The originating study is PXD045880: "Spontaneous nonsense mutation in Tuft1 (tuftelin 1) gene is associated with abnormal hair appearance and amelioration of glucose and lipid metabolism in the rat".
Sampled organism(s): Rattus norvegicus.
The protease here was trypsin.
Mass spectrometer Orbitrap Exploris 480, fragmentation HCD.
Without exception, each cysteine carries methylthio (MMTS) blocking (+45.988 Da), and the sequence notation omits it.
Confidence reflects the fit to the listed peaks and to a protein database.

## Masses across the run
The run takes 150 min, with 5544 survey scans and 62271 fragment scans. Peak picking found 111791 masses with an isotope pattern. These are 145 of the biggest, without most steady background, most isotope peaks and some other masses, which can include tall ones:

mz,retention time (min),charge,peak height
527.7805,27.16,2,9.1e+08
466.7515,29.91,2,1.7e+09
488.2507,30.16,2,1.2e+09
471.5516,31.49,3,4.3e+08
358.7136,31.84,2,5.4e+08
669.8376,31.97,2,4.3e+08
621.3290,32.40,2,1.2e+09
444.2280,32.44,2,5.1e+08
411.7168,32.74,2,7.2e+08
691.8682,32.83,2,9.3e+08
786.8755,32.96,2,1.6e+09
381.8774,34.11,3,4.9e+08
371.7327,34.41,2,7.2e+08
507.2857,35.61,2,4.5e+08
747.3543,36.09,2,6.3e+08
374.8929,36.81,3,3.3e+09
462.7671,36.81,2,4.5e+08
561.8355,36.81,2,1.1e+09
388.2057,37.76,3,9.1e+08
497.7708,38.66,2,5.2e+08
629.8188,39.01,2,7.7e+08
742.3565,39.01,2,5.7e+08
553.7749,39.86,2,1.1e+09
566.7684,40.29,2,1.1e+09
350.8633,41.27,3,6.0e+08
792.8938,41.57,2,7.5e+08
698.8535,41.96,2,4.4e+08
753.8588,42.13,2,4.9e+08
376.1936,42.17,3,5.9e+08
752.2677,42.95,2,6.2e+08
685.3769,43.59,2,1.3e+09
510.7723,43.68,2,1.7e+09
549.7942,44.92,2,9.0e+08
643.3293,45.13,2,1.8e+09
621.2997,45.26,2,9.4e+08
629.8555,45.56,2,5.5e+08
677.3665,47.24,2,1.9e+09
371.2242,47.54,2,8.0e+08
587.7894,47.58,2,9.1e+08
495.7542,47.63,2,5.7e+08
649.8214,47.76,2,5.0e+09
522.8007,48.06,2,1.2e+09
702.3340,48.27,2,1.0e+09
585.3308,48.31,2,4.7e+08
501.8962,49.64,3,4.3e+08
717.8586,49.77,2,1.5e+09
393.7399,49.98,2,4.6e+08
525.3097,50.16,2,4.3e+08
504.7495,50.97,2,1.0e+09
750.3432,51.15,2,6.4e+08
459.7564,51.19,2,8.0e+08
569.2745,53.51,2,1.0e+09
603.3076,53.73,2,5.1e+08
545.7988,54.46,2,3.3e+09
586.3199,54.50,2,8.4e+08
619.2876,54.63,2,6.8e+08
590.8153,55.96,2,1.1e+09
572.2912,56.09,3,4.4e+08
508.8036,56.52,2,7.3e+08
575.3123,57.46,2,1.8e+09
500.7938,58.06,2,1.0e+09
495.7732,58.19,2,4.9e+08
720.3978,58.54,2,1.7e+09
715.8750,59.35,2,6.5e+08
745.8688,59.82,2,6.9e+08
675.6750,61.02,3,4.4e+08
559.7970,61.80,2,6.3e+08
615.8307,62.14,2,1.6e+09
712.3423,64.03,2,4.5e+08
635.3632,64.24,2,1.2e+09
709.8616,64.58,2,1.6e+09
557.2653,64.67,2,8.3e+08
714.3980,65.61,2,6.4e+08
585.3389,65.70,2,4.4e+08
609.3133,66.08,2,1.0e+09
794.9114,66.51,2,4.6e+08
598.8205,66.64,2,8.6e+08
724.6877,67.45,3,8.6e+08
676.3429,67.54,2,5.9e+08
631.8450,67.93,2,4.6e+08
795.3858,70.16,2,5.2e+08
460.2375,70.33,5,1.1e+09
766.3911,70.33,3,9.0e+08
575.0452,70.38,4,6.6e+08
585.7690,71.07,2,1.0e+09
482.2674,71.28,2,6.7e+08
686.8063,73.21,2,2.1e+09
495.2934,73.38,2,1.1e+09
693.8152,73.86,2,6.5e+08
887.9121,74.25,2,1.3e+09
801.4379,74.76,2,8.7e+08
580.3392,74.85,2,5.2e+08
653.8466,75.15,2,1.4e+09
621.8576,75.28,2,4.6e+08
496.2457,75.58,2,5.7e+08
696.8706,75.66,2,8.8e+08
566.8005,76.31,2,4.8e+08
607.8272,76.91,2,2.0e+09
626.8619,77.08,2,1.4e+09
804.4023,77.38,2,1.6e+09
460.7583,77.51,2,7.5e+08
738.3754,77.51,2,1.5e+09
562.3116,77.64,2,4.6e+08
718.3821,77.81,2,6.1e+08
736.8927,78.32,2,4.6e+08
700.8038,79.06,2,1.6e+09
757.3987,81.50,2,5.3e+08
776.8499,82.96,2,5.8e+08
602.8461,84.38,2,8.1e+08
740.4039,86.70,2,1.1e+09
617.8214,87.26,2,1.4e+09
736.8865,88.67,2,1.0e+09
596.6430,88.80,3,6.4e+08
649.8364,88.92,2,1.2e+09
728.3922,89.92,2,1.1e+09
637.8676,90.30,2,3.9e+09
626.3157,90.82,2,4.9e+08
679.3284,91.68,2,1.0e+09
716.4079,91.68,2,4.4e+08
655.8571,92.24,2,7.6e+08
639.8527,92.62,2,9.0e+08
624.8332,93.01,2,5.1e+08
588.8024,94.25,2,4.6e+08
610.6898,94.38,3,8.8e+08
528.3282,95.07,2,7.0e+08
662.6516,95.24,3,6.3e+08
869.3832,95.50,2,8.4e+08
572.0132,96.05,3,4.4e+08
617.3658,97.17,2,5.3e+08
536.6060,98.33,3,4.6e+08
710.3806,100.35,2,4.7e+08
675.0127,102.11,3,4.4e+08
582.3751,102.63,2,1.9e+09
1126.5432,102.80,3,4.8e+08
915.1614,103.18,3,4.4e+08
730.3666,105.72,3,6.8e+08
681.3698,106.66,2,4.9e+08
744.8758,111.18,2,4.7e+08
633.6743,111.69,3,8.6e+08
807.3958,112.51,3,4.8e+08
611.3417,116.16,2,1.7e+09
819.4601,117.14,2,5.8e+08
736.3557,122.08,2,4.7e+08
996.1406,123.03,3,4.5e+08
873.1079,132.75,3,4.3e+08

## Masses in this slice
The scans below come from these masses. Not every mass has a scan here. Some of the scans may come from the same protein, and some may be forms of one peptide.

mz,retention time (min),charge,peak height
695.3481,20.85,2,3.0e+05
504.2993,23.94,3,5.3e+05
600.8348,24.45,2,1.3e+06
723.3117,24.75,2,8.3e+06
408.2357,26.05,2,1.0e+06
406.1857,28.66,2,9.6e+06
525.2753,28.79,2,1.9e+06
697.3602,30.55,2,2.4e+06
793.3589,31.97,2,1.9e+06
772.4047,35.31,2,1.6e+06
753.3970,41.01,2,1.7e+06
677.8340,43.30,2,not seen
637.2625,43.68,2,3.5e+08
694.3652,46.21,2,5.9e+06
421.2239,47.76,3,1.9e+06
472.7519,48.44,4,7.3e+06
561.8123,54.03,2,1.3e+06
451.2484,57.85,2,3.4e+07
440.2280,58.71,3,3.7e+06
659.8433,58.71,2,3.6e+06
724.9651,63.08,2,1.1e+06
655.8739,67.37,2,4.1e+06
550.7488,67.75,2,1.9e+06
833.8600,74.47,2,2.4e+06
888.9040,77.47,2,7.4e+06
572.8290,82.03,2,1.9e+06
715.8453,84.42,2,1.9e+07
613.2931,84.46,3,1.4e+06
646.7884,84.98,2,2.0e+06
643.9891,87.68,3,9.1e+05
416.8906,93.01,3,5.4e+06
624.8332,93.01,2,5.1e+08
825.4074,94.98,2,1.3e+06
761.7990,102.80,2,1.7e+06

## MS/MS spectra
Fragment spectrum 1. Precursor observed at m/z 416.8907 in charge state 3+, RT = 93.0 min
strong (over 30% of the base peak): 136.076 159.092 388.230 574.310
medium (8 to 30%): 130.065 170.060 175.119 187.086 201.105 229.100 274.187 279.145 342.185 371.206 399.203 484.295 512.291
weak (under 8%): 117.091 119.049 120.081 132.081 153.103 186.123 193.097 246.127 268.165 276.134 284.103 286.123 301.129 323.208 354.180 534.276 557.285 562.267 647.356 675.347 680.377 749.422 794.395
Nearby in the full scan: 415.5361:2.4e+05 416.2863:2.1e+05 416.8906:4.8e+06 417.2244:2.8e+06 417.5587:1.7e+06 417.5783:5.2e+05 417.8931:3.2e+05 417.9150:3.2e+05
Assignment: PMILGYWNVR, 99%
Protein: Glutathione S-transferase Mu 1 (Gstm1, P04905)
Peaks accounted for:
ion	m/z
immonium Y	136.076
immonium W	159.092
y1+	175.119
a2+	201.105
b2+	229.100
y2+	274.187
y4-NH3++	279.145
int WN	301.129
b3+	342.185
y3-NH3+	371.206
y3+	388.230
a5+	484.295
b5+	512.291
y4-NH3+	557.285
y4+	574.310
a6+	647.356
b6+	675.347
y6+	794.395

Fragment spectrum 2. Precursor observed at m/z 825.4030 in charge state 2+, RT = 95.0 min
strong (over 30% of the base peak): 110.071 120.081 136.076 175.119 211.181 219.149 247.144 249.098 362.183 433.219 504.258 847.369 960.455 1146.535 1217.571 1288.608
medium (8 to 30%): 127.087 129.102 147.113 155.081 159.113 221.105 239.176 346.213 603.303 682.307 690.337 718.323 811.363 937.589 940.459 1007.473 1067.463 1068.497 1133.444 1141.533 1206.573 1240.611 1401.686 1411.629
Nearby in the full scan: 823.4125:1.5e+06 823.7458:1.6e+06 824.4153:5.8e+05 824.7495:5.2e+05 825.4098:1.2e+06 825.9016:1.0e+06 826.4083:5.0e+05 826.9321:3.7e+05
Assignment: [-17.0265]-QHLAAWIEDQNWR, 90%
Protein: Signal transducer and activator of transcription (Stat2, Q5XI26)
Peaks accounted for:
ion	m/z
immonium H	110.071
y1+	175.119
a2+	221.105
b2+	249.098
b3+	362.183
b4+	433.219
b5+	504.258
y4+	603.303
b6+	690.337
y5+	718.323
y6+	847.369
y7+	960.455
y8+	1146.535
y9+	1217.571
y10+	1288.608
y11+	1401.686

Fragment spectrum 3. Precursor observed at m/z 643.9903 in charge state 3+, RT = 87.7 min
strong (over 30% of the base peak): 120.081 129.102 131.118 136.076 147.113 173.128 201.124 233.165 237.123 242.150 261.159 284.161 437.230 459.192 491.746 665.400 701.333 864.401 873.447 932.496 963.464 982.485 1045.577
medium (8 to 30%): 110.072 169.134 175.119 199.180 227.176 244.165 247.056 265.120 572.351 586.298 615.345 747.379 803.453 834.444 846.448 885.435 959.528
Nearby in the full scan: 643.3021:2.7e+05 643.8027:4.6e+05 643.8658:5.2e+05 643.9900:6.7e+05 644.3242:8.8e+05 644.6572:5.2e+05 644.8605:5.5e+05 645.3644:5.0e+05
Assignment: TYITDPVSAPCAPPVQPK, 90%
Protein: Lipoma-preferred partner homolog (Lpp, Q5XI07)
Peaks accounted for:
ion	m/z
y1-H2O+	129.102
immonium Y	136.076
y1+	147.113
a2+	237.123
y2+	244.165
b2+	265.120
int PVS	284.161
y9++	491.746
y6+	665.400
y8+	885.435
y9+	982.485

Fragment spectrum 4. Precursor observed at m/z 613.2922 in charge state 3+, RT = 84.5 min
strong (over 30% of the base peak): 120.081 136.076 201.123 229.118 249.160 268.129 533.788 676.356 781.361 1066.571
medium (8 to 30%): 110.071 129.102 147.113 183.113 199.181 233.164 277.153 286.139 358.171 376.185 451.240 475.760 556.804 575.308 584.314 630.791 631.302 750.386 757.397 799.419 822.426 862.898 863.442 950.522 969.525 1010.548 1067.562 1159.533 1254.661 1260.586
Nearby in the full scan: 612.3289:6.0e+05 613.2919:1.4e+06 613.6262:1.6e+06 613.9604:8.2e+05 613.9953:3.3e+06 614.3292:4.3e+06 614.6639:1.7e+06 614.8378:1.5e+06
Assignment: IYSDVTCFLEHVTHK, 99%
Protein: Alpha-mannosidase 2 (Man2a1, P28494)
Peaks accounted for:
ion	m/z
immonium H	110.071
immonium F	120.081
y1-H2O+	129.102
immonium Y	136.076
y1+	147.113
int VT-H2O	183.113
int VT	201.123
a2+	249.160
b2+	277.153
y10++	630.791
y6+	750.386
y13++	781.361
y14++	862.898
y8+	1010.548
y9+	1159.533
y10+	1260.586

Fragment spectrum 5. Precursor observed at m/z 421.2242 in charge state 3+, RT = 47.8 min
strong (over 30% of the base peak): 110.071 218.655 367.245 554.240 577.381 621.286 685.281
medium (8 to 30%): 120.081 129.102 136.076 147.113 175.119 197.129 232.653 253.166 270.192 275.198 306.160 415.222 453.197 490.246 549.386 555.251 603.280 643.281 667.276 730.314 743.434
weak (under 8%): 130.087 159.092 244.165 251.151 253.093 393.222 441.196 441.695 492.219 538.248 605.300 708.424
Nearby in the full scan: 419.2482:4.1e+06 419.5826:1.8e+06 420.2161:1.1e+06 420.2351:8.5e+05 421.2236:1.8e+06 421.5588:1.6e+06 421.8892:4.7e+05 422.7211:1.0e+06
Assignment: LRPPIMTM[+15.9949]MR, 80% / LRPPIMTMM[+15.9949]R, 15%
These differ only in where the modification sits.
Protein: Lanosterol 14-alpha demethylase (Cyp51a1, Q64654)
Peaks accounted for (first sequence):
ion	m/z
y1+	175.119
b4++	232.653
b2-NH3+	253.166
b2+	270.192
y2+	306.160
b3+	367.245
prec-H2O+++	415.222
y3+	453.197
y4-CH4SO+	490.246
a5+	549.386
y4+	554.240
b5+	577.381
y5-CH4SO+	621.286
y5-H2O+	667.276
y5+	685.281
b6+	708.424

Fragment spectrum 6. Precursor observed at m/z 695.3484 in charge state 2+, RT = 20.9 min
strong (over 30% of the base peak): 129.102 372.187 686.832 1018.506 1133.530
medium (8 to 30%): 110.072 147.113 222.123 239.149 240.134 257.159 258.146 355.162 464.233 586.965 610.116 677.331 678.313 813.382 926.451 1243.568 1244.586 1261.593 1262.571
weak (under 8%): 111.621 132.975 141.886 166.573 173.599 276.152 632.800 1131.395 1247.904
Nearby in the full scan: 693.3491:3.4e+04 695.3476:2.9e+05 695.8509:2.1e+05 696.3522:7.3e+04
Assignment: KQDPETNLSTEK, 99%
Protein: Kinesin-like protein KIF1B (Kif1b, O88658)
Peaks accounted for:
ion	m/z
y1-H2O+	129.102
y1+	147.113
b2-H2O+	239.149
b2-NH3+	240.134
b2+	257.159
y2-H2O+	258.146
y2+	276.152
b3-NH3+	355.162
b3+	372.187
y4+	464.233
prec-NH3++	686.832
b7+	813.382
b8+	926.451
y9+	1018.506
y10+	1133.530
b11+	1243.568
y11-NH3+	1244.586
y11+	1261.593

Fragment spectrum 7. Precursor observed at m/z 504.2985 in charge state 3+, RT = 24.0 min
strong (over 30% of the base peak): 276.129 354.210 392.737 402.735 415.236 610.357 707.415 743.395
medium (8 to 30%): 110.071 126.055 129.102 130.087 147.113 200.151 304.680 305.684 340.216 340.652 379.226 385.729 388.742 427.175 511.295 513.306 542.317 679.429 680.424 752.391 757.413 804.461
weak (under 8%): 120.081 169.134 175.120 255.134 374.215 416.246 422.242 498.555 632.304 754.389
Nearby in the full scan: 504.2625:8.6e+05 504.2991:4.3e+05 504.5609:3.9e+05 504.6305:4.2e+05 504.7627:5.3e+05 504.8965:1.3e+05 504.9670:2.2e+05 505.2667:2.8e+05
Assignment: RPEKPVPPPPPTAK, 99%
Protein: CD2-associated protein (Cd2ap, F1LRS8)
Peaks accounted for:
ion	m/z
y1-H2O+	129.102
y1-NH3+	130.087
y1+	147.113
b5++	304.680
y6++	305.684
b6++	354.210
b7++	402.735
y4+	416.246
b4+	511.295
y5+	513.306
y6+	610.357
b6+	707.415
b7+	804.461

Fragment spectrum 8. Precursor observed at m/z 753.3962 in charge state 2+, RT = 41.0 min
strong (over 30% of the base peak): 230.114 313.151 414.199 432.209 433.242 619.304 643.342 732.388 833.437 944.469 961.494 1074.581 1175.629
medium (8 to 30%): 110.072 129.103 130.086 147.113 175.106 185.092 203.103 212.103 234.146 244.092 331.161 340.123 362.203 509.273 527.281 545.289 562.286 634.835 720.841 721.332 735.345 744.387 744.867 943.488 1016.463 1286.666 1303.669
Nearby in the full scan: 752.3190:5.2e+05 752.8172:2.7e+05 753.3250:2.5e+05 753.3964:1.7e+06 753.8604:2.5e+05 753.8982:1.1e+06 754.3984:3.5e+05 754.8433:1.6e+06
Assignment: TTQTLQTLGEAQSK, 99%
Protein: Myb-binding protein 1A (Mybbp1a, O35821)
Peaks accounted for:
ion	m/z
y1-H2O+	129.103
y1-NH3+	130.086
y1+	147.113
a2+	175.106
b2-H2O+	185.092
b2+	203.103
int TQ-H2O	212.103
int TQ	230.114
y2+	234.146
b3-H2O+	313.151
b3+	331.161
y3+	362.203
b4-H2O+	414.199
b4+	432.209
y4+	433.242
b5-H2O+	527.281
b5+	545.289
y5+	562.286
y6+	619.304
y12-H2O++	643.342
y7+	732.388
prec-H2O++	744.387
y8+	833.437
y9-H2O+	943.488
y9-NH3+	944.469
y9+	961.494
y10+	1074.581
y11+	1175.629
y12-NH3+	1286.666

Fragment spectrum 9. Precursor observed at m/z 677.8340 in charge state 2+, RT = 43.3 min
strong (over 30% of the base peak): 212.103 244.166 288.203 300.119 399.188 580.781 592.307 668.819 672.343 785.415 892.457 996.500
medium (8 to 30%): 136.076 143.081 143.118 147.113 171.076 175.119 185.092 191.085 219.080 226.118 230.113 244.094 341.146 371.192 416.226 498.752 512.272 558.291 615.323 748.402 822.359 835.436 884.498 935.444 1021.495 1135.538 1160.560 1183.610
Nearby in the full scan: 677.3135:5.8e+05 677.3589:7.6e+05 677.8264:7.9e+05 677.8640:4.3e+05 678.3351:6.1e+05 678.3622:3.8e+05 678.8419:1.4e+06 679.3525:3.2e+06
Assignment: QTEPNPEDSLPK, 90%
Protein: Protein VAC14 homolog (Vac14, Q80W92)
Peaks accounted for:
ion	m/z
y1+	147.113
b2-H2O+	212.103
b2+	230.113
y2+	244.166
b3-H2O+	341.146
y9++	498.752
prec-H2O++	668.819
y9+	996.500
Probably co-isolated: SMNEGSGAMASALK (2+), giving b2+ 219.080, y8+ 748.402, y9+ 835.436, y10+ 892.457, y11+ 1021.495, y12+ 1135.538

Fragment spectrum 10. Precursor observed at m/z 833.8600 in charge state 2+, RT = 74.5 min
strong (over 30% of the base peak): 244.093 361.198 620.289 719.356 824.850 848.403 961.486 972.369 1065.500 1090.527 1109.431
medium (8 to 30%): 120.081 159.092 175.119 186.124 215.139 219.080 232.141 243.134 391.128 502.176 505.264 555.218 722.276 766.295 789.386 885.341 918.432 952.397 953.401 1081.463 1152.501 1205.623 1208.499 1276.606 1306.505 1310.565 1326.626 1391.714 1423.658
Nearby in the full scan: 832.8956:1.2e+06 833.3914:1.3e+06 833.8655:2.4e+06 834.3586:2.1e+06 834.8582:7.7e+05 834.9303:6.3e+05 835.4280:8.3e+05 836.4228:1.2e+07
Assignment: EESIVHSYPCDWR, 99%
Protein: Isoleucine--tRNA ligase, mitochondrial (Iars2, A0A0G2K261)
Peaks accounted for:
ion	m/z
immonium W	159.092
y1+	175.119
y2+	361.198
y8++	555.218
y5+	722.276
prec-H2O++	824.850
y6+	885.341
y7+	972.369
y8+	1109.431
y9+	1208.499
b11+	1306.505

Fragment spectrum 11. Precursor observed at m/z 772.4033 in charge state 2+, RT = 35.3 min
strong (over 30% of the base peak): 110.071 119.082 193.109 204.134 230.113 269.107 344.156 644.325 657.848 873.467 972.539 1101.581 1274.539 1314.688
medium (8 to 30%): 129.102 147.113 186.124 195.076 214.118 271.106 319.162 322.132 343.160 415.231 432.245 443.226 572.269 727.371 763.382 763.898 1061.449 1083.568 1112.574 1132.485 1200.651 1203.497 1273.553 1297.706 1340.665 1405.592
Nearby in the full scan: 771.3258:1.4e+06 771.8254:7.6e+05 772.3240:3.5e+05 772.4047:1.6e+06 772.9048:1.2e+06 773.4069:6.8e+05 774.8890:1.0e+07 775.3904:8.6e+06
Assignment: TQNVEVTKPDIDGK, 99%
Protein: CD2-associated protein (Cd2ap, F1LRS8)
Peaks accounted for:
ion	m/z
y1-H2O+	129.102
y1+	147.113
y2-H2O+	186.124
y2+	204.134
int NV	214.118
b2+	230.113
y3+	319.162
int NVE	343.160
b3+	344.156
a4+	415.231
y4+	432.245
b4+	443.226
b5+	572.269
y6+	644.325
y12++	657.848
y8+	873.467
y9+	972.539
y10-H2O+	1083.568
y10+	1101.581
y11+	1200.651
y12+	1314.688
b12+	1340.665

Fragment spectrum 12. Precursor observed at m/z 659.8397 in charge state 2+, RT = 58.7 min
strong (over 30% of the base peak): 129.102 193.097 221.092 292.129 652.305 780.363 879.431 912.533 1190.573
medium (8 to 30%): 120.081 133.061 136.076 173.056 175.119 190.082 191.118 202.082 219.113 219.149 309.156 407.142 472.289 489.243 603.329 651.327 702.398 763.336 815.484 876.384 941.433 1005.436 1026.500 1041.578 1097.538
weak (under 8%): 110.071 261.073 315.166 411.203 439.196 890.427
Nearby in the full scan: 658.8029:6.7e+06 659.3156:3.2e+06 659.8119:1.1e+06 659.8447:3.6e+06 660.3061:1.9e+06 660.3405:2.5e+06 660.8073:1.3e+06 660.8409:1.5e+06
Assignment: KCEPIVMTVPR, 99%
Protein: Coronin-1B (Coro1b, O89046) (or a close relative)
Peaks accounted for:
ion	m/z
y1+	175.119
b2-NH3+	261.073
b3+	407.142
y4+	472.289
y5+	603.329
prec-NH3++	651.327
y6+	702.398
y7+	815.484
y8+	912.533
y9+	1041.578
y10+	1190.573

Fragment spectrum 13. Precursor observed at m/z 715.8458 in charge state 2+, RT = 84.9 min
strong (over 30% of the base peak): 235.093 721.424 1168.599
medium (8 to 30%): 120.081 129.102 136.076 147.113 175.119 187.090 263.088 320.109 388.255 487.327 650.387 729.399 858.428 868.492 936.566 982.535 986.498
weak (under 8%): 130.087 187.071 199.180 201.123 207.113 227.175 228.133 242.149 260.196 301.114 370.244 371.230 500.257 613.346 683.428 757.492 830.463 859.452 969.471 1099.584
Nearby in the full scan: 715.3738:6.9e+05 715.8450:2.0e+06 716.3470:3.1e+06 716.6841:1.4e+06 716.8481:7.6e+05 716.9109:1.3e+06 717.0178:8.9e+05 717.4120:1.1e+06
Assignment: CIGENFAYVQIK, 99%
Protein: Lanosterol 14-alpha demethylase (Cyp51a1, Q64654)
Peaks accounted for:
ion	m/z
immonium F	120.081
y1-H2O+	129.102
y1-NH3+	130.087
immonium Y	136.076
y1+	147.113
int GE	187.071
int VQ	228.133
a2+	235.093
int QI	242.149
y2+	260.196
b2+	263.088
int GEN	301.114
b3+	320.109
y3-H2O+	370.244
y3-NH3+	371.230
y3+	388.255
y4+	487.327
y5+	650.387
y6+	721.424
y7+	868.492
y8+	982.535
y10+	1168.599

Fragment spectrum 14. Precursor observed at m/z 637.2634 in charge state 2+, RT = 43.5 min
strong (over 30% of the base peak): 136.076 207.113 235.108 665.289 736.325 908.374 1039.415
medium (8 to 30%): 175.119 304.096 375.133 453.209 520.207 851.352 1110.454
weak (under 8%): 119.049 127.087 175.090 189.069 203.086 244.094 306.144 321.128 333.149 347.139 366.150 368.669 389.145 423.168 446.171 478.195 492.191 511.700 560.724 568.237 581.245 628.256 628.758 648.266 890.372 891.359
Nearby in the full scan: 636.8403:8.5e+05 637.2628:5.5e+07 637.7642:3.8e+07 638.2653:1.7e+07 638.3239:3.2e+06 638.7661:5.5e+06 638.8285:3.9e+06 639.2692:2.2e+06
Assignment: YAMGDAPDYDR, 99%
Protein: Glutathione S-transferase Mu 1 (Gstm1, P04905)
Peaks accounted for:
ion	m/z
immonium Y	136.076
int AM-CO	175.090
y1+	175.119
int MG	189.069
int AM	203.086
a2+	207.113
b2+	235.108
int GDA	244.094
int MGD	304.096
y5++	333.149
b3+	366.150
y6++	368.669
int AMGD	375.133
b4+	423.168
y3+	453.209
y9-NH3++	511.700
y9++	520.207
y4+	568.237
prec-H2O++	628.256
prec-H2O++ isotope	628.758
y5-NH3+	648.266
y5+	665.289
y6+	736.325
y7+	851.352
y8-H2O+	890.372
y8+	908.374
y9+	1039.415
y10+	1110.454

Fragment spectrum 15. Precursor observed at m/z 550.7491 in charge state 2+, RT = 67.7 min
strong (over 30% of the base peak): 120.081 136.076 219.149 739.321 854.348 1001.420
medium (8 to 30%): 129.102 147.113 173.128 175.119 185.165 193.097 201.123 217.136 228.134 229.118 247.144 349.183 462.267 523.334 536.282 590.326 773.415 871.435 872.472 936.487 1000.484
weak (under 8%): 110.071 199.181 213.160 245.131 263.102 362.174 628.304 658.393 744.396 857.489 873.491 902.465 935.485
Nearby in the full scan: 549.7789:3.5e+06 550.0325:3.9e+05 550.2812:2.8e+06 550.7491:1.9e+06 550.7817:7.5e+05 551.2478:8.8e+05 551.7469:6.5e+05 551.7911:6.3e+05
Assignment: VFDCQLSSR, 99%
Protein: Alpha-mannosidase 2 (Man2a1, P28494)
Peaks accounted for:
ion	m/z
immonium F	120.081
int LS-CO	173.128
y1+	175.119
int LS	201.123
a2+	219.149
b2+	247.144
int FD	263.102
y3+	349.183
b3+	362.174
y4+	462.267
y5+	590.326
y6+	739.321
y7+	854.348
y8+	1001.420

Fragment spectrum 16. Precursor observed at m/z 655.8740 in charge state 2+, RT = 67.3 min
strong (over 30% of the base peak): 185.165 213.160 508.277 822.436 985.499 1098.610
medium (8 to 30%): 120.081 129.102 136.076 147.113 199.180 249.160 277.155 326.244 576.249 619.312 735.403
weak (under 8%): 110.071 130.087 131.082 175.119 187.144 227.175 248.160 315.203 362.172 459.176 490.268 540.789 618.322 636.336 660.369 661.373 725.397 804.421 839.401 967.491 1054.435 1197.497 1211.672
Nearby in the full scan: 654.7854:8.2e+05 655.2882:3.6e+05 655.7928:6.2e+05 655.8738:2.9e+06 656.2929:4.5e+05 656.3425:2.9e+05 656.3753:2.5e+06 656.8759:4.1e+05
Assignment: VLIYSVQPYTK, 99%
Protein: Signal transducer and activator of transcription (Stat2, Q5XI26)
Peaks accounted for:
ion	m/z
y1-H2O+	129.102
y1-NH3+	130.087
immonium Y	136.076
y1+	147.113
a2+	185.165
int LI-CO	199.180
b2+	213.160
int LI	227.175
y2+	248.160
int IY-CO	249.160
int IY	277.155
b3+	326.244
int PYT	362.172
y4-H2O+	490.268
y4+	508.277
y9-H2O++	540.789
y5-H2O+	618.322
y5-NH3+	619.312
y5+	636.336
y6+	735.403
y7-H2O+	804.421
y7+	822.436
y8-H2O+	967.491
y8+	985.499
y10+	1211.672

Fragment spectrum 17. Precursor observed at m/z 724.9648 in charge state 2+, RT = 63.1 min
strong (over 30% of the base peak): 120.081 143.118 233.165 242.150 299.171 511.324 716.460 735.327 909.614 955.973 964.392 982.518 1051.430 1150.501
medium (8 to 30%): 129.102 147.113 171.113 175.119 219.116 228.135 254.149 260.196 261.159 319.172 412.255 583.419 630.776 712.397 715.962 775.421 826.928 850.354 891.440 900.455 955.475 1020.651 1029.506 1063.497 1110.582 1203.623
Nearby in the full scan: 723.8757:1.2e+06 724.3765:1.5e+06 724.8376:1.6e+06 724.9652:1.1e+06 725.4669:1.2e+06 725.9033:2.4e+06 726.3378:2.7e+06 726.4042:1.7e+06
Assignment: QGLLQPTKPIILK, 98%
Protein: Cytochrome P450 3A1 (Cyp3a1, P04800)
Peaks accounted for:
ion	m/z
y1-H2O+	129.102
y1+	147.113
y2+	260.196
b3+	299.171
b4+	412.255
y5+	583.419
prec-H2O++	715.962
y8+	909.614
y9-NH3+	1020.651
Probably co-isolated: GIQVSNDGPCLGSR (2+), giving b2+ 171.113, y1+ 175.119, y3+ 319.172, y7+ 735.327, y8+ 850.354, y9+ 964.392, y10+ 1051.430, y11+ 1150.501

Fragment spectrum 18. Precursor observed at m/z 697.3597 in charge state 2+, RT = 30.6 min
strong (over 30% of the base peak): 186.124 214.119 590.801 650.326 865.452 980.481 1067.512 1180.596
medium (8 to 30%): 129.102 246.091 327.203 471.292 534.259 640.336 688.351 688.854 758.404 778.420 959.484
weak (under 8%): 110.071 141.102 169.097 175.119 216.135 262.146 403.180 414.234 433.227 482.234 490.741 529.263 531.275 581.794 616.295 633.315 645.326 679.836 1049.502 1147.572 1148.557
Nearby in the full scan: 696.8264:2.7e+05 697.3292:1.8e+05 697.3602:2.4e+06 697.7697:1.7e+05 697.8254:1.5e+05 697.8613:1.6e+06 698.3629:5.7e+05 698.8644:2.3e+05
Assignment: NVLSDSKPAGYSR, 99%
Protein: Coronin-1B (Coro1b, O89046)
Peaks accounted for:
ion	m/z
int PA-CO	141.102
int PA	169.097
y1+	175.119
a2+	186.124
b2+	214.119
int SK	216.135
b3+	327.203
int LSDS	403.180
b4+	414.234
y8++	433.227
y4+	482.234
y9++	490.741
b5+	529.263
y10++	534.259
y11-H2O++	581.794
y11++	590.801
b6+	616.295
y12++	640.336
y6+	650.326
prec-H2O++	688.351
prec-H2O++ isotope	688.854
y7+	778.420
y8+	865.452
y9+	980.481
y10-H2O+	1049.502
y10+	1067.512
y11+	1180.596

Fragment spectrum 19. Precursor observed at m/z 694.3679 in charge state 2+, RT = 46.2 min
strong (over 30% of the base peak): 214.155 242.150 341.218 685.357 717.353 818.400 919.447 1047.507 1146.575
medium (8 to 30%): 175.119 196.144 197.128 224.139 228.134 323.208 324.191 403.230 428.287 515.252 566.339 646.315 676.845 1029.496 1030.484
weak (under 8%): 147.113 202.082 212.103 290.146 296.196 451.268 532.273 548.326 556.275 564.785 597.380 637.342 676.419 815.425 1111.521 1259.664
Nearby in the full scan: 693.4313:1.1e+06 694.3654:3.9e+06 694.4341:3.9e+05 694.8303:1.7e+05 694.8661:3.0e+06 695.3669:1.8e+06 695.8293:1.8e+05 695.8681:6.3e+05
Assignment: QLVQTTANELDR, 99%
Protein: Signal transducer and activator of transcription (Stat2, Q5XI26)
Peaks accounted for:
ion	m/z
y1+	175.119
a2+	214.155
b2-H2O+	224.139
int VQ	228.134
b2+	242.150
y2+	290.146
b3-H2O+	323.208
b3-NH3+	324.191
b3+	341.218
y3+	403.230
b4-H2O+	451.268
y4+	532.273
y10-H2O++	564.785
y5+	646.315
prec-H2O++	685.357
y6+	717.353
y7+	818.400
y8+	919.447
y9-H2O+	1029.496
y9-NH3+	1030.484
y9+	1047.507
y10+	1146.575
y11+	1259.664

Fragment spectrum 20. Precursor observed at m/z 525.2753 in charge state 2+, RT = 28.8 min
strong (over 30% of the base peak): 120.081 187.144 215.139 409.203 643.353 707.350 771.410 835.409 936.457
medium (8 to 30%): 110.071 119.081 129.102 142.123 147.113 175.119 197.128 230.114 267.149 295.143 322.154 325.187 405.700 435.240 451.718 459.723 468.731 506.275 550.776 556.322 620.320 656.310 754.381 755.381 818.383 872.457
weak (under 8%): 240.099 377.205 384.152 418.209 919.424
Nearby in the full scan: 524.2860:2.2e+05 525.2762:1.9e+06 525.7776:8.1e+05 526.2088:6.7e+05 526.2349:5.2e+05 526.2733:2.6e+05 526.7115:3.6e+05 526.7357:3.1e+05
Assignment: ITQSNAIM[+15.9949]R, 99%
Protein: Glutathione S-transferase Mu 1 (Gstm1, P04905)
Peaks accounted for:
ion	m/z
y1+	175.119
a2+	187.144
b2-H2O+	197.128
b2+	215.139
int TQ	230.114
y2+	322.154
b3-H2O+	325.187
y7-H2O++	409.203
y7++	418.209
y3+	435.240
y8-H2O++	459.723
y8++	468.731
y4+	506.275
y5-CH4SO+	556.322
y5+	620.320
y6-CH4SO+	643.353
y6+	707.350
y7-CH4SO+	771.410
y7-NH3+	818.383
y7+	835.409
y8-CH4SO+	872.457
y8-NH3+	919.424
y8+	936.457

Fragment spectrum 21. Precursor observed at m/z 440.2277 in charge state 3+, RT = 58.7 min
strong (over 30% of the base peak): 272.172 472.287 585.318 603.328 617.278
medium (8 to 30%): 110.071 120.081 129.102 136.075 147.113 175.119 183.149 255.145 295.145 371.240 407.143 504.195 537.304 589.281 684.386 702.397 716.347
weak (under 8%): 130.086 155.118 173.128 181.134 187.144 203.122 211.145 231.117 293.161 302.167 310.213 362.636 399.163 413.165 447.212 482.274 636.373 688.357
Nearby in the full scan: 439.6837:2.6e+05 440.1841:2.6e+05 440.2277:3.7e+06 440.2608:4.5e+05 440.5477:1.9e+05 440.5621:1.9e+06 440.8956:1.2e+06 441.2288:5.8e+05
Same neutral mass as scan 12, at another charge and at about the same time. The peaks in common include that scan's b3+, y1+, y4+, y5+ and y6+.
Assignment: KCEPIVMTVPR, 99%
Protein: Coronin-1B (Coro1b, O89046) (or a close relative)
Peaks accounted for:
ion	m/z
y1+	175.119
int PI-CO	183.149
int VM-CO	203.122
int PI	211.145
int VM	231.117
y2-NH3+	255.145
y2+	272.172
y5-H2O++	293.161
y5++	302.167
int PIV	310.213
y3+	371.240
b3+	407.143
y4+	472.287
b4+	504.195
y5-H2O+	585.318
a5+	589.281
y5+	603.328
b5+	617.278
y6-H2O+	684.386
a6+	688.357
y6+	702.397
b6+	716.347

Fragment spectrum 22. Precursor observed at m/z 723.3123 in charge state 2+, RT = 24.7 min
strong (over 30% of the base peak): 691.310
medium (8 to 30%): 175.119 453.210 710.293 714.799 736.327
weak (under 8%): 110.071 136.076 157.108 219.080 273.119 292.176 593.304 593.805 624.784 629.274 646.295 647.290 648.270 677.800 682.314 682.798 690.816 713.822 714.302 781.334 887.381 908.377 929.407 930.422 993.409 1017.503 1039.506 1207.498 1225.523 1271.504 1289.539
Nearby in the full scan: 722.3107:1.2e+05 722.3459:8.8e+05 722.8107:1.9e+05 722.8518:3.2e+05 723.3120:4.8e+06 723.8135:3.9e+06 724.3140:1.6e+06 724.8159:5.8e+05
Compared with scan 14, the neutral mass is about 172.10 Da heavier. Recurring here: scan 14's y1+, y3+, y6+ and y8+.
Assignment: RYAM[+15.9949]GDAPDYDR, 90%
Protein: Glutathione S-transferase Mu 1 (Gstm1, P04905)
Peaks accounted for:
ion	m/z
immonium Y	136.076
y1-H2O+	157.108
y1+	175.119
y2-NH3+	273.119
a2+	292.176
y3+	453.210
b6-CH4SO+	646.295
y5-NH3+	648.270
prec-CH4SO++	691.310
b6+	710.293
prec-H2O++	714.302
prec-NH3++	714.799
y6+	736.327
b7+	781.334
y8+	908.377
b9-CH4SO+	929.407
b9+	993.409
b11-CH4SO+	1207.498
b11+	1271.504

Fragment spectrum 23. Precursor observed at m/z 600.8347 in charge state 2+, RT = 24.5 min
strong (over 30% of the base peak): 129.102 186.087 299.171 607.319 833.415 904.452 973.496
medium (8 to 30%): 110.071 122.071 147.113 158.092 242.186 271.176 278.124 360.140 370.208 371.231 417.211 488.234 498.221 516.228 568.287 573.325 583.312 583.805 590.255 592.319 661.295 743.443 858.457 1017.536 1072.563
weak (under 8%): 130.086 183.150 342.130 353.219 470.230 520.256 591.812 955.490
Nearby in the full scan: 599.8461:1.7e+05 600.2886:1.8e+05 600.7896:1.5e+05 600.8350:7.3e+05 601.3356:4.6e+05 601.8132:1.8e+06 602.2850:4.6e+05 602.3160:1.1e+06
Assignment: KVDDLQQQVK, 99%
Protein: Golgin subfamily A member 5 (Golga5, Q3ZU82)
Peaks accounted for:
ion	m/z
y1-H2O+	129.102
y1-NH3+	130.086
y1+	147.113
prec-NH3++	592.319
y6+	743.443
b8+	955.490
y8+	973.496
y9+	1072.563

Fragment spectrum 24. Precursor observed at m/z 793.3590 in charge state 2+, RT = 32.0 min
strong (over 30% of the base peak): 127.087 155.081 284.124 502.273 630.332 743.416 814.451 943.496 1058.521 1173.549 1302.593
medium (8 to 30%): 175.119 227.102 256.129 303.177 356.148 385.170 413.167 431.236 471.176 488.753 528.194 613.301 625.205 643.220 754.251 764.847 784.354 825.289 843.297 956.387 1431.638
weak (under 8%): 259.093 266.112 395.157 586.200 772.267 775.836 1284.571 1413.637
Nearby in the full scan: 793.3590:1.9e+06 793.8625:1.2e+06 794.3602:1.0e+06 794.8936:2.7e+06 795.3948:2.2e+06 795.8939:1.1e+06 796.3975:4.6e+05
Assignment: GPEEDDEAIQAQQR, 99%
Protein: Evolutionarily conserved signaling intermediate in Toll pathway, mitochondrial (Ecsit, Q5XIC2)
Peaks accounted for:
ion	m/z
a2+	127.087
b2+	155.081
y1+	175.119
int PE	227.102
a3+	256.129
int EE	259.093
b3-H2O+	266.112
b3+	284.124
y2+	303.177
int PEE	356.148
a4+	385.170
b4-H2O+	395.157
b4+	413.167
y3+	431.236
int PEED	471.176
y4+	502.273
b5+	528.194
int PEEDD	586.200
y5-NH3+	613.301
b6-H2O+	625.205
y5+	630.332
b6+	643.220
y6+	743.416
b7-H2O+	754.251
y13++	764.847
b7+	772.267
prec-H2O++	784.354
y7+	814.451
b8-H2O+	825.289
b8+	843.297
y8+	943.496
b9+	956.387
y9+	1058.521
y10+	1173.549
y11-H2O+	1284.571
y11+	1302.593
y12-H2O+	1413.637
y12+	1431.638

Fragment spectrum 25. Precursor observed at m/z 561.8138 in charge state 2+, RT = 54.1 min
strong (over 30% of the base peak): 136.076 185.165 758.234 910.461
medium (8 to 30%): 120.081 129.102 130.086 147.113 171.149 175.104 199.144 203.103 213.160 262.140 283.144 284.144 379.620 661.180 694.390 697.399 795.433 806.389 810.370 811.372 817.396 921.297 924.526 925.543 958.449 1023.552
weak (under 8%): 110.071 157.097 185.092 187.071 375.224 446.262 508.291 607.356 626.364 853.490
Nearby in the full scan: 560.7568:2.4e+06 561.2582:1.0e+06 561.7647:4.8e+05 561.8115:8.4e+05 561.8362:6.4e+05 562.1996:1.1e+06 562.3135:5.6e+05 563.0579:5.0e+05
Assignment: VLDTSVAYVR, 99%
Protein: Kinesin-like protein KIF1B (Kif1b, O88658) (or a close relative)
Peaks accounted for:
ion	m/z
immonium Y	136.076
a2+	185.165
b2+	213.160
y4+	508.291
y5+	607.356
y6+	694.390
y7+	795.433
y8+	910.461
y9+	1023.552

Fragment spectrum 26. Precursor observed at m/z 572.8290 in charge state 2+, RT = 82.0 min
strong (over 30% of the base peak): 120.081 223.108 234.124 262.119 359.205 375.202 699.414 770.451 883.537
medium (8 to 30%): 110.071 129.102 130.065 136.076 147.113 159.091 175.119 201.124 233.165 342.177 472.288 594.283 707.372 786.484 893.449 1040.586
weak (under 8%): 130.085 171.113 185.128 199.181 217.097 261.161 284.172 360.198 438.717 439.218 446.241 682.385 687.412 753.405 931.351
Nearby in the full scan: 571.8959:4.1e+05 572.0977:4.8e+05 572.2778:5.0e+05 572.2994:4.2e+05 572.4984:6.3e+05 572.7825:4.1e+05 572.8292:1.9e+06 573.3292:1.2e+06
Assignment: NFLAQVLPSR, 99%
Protein: Dimethylaniline monooxygenase [N-oxide-forming] 4 (Fmo4, Q8K4B7)
Peaks accounted for:
ion	m/z
immonium F	120.081
y1+	175.119
int LA	185.128
int FL-CO	233.165
a2+	234.124
int FL	261.161
b2+	262.119
y3-NH3+	342.177
y3+	359.205
b3+	375.202
b4+	446.241
y4+	472.288
y6-NH3+	682.385
y6+	699.414
y7+	770.451
y8+	883.537

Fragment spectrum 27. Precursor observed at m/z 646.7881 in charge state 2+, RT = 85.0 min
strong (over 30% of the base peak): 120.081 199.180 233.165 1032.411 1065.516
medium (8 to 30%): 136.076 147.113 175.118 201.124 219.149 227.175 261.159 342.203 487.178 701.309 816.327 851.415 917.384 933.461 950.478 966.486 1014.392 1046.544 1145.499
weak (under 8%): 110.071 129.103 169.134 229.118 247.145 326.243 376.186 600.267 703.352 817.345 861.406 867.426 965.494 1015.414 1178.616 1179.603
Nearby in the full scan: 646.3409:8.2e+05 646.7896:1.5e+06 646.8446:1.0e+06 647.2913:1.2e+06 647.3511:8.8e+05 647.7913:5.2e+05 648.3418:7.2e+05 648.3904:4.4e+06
Assignment: FLDTDTICYR, 99%
Protein: ATP synthase mitochondrial F1 complex assembly factor 2 (Atpaf2, A0ABK0LH14)
Peaks accounted for:
ion	m/z
immonium F	120.081
immonium Y	136.076
y1+	175.118
int LD-CO	201.124
int LD	229.118
a2+	233.165
b2+	261.159
b3+	376.186
y3+	487.178
y4+	600.267
y5+	701.309
y7+	917.384
y8-H2O+	1014.392
y8+	1032.411
y9+	1145.499

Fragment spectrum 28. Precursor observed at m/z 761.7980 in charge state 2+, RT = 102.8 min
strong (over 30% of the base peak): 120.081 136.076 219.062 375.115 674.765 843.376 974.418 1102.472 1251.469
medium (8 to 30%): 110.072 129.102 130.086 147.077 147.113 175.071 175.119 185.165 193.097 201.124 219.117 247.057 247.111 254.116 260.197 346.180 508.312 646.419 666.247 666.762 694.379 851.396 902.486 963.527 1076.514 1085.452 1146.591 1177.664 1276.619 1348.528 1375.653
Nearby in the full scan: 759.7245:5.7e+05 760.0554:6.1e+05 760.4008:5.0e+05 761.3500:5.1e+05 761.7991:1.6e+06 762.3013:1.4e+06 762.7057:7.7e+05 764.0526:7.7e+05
Assignment: SSPCQMCGETFLK, 99%
Protein: Tetraspanin-31 (Tspan31, Q5U1V9)
Peaks accounted for:
ion	m/z
immonium F	120.081
y1-H2O+	129.102
y1-NH3+	130.086
a2+	147.077
y1+	147.113
b2+	175.071
int PC-CO	219.062
int PC	247.057
b3-H2O+	254.116
y2+	260.197
int PCQ	375.115
y4+	508.312
y11-NH3++	666.247
y11++	674.765
y6+	694.379
y7+	843.376
y8+	974.418
y9-NH3+	1085.452
y9+	1102.472
y10+	1251.469
y11+	1348.528

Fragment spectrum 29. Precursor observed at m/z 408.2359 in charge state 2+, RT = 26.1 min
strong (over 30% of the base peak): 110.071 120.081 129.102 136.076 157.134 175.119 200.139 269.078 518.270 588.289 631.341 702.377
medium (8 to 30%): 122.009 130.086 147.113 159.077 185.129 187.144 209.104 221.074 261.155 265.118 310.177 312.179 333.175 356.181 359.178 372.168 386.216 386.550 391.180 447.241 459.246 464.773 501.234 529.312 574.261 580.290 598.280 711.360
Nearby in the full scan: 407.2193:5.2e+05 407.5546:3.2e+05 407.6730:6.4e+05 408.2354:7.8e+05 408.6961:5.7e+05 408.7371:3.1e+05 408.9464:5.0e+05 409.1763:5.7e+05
Assignment: LALQENK, 80% / IAELQNK, 5%
The fragments do not clearly separate these candidates.
Protein: Myb-binding protein 1A (Mybbp1a, O35821), if the peptide is right
Peaks accounted for (first sequence):
ion	m/z
y1-H2O+	129.102
y1-NH3+	130.086
y1+	147.113
a2+	157.134
b2+	185.129
y2+	261.155
y4-NH3+	501.234
y5+	631.341
y6+	702.377

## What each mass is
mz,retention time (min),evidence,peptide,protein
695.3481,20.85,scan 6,KQDPETNLSTEK,Kif1b
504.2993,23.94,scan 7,RPEKPVPPPPPTAK,Cd2ap
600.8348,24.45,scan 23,KVDDLQQQVK,Golga5
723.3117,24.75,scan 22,RYAM[+15.9949]GDAPDYDR,Gstm1
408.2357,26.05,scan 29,LALQENK (uncertain),"Mybbp1a, if the peptide is right"
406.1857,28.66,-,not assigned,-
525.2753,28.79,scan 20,ITQSNAIM[+15.9949]R,Gstm1
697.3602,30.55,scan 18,NVLSDSKPAGYSR,Coro1b
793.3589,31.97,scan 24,GPEEDDEAIQAQQR,Ecsit
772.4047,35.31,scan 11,TQNVEVTKPDIDGK,Cd2ap
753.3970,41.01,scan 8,TTQTLQTLGEAQSK,Mybbp1a
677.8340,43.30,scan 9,QTEPNPEDSLPK,Vac14
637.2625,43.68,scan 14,YAMGDAPDYDR,Gstm1
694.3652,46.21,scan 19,QLVQTTANELDR,Stat2
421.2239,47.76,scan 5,LRPPIMTM[+15.9949]MR (site uncertain),Cyp51a1
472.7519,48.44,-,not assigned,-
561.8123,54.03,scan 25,VLDTSVAYVR,Kif1b (or a close relative)
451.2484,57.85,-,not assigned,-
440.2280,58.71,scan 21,KCEPIVMTVPR,Coro1b (or a close relative)
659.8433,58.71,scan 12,KCEPIVMTVPR,Coro1b (or a close relative)
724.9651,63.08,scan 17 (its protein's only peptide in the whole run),QGLLQPTKPIILK,Cyp3a1 (rests on one peptide)
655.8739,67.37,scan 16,VLIYSVQPYTK,Stat2
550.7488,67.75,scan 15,VFDCQLSSR,Man2a1
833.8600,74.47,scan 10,EESIVHSYPCDWR,Iars2
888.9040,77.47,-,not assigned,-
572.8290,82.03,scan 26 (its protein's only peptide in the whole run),NFLAQVLPSR,Fmo4 (rests on one peptide)
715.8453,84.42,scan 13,CIGENFAYVQIK,Cyp51a1
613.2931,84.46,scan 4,IYSDVTCFLEHVTHK,Man2a1
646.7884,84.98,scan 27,FLDTDTICYR,Atpaf2
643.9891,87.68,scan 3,TYITDPVSAPCAPPVQPK,Lpp
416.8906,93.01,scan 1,PMILGYWNVR,Gstm1
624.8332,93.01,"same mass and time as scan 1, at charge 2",PMILGYWNVR,Gstm1
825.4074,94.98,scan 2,[-17.0265]-QHLAAWIEDQNWR,Stat2
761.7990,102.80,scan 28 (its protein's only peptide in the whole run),SSPCQMCGETFLK,Tspan31 (rests on one peptide)

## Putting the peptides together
- Scans 1, 14, 20 and 22: 4 peptides of Glutathione S-transferase Mu 1 (Gstm1, P04905). These scans cover residues 2-11, 32-43 and 70-78 of its 218 residues.
- Scans 2, 16 and 19: 3 peptides of Signal transducer and activator of transcription (Stat2, Q5XI26). These scans cover residues 33-45, 197-208 and 623-633 of its 842 residues.
- Scans 4 and 15: 2 peptides of Alpha-mannosidase 2 (Man2a1, P28494). These scans cover residues 835-849 and 1078-1086 of its 1148 residues.
- Scans 5 and 13: 2 peptides of Lanosterol 14-alpha demethylase (Cyp51a1, Q64654). These scans cover residues 373-382 and 449-460 of its 503 residues.
- Scans 6 and 25: 2 peptides of Kinesin-like protein KIF1B (Kif1b, O88658). These scans cover residues 229-240 and 1464-1473 of its 1816 residues. 1 of the peptides could also come from a close relative.
- Scans 7 and 11: 2 peptides of CD2-associated protein (Cd2ap, F1LRS8). These scans cover residues 254-267 and 412-425 of its 637 residues.
- Scans 12, 18 and 21: 2 peptides of Coronin-1B (Coro1b, O89046). These scans cover residues 344-354 and 410-422 of its 484 residues. 1 of the peptides could also come from a close relative.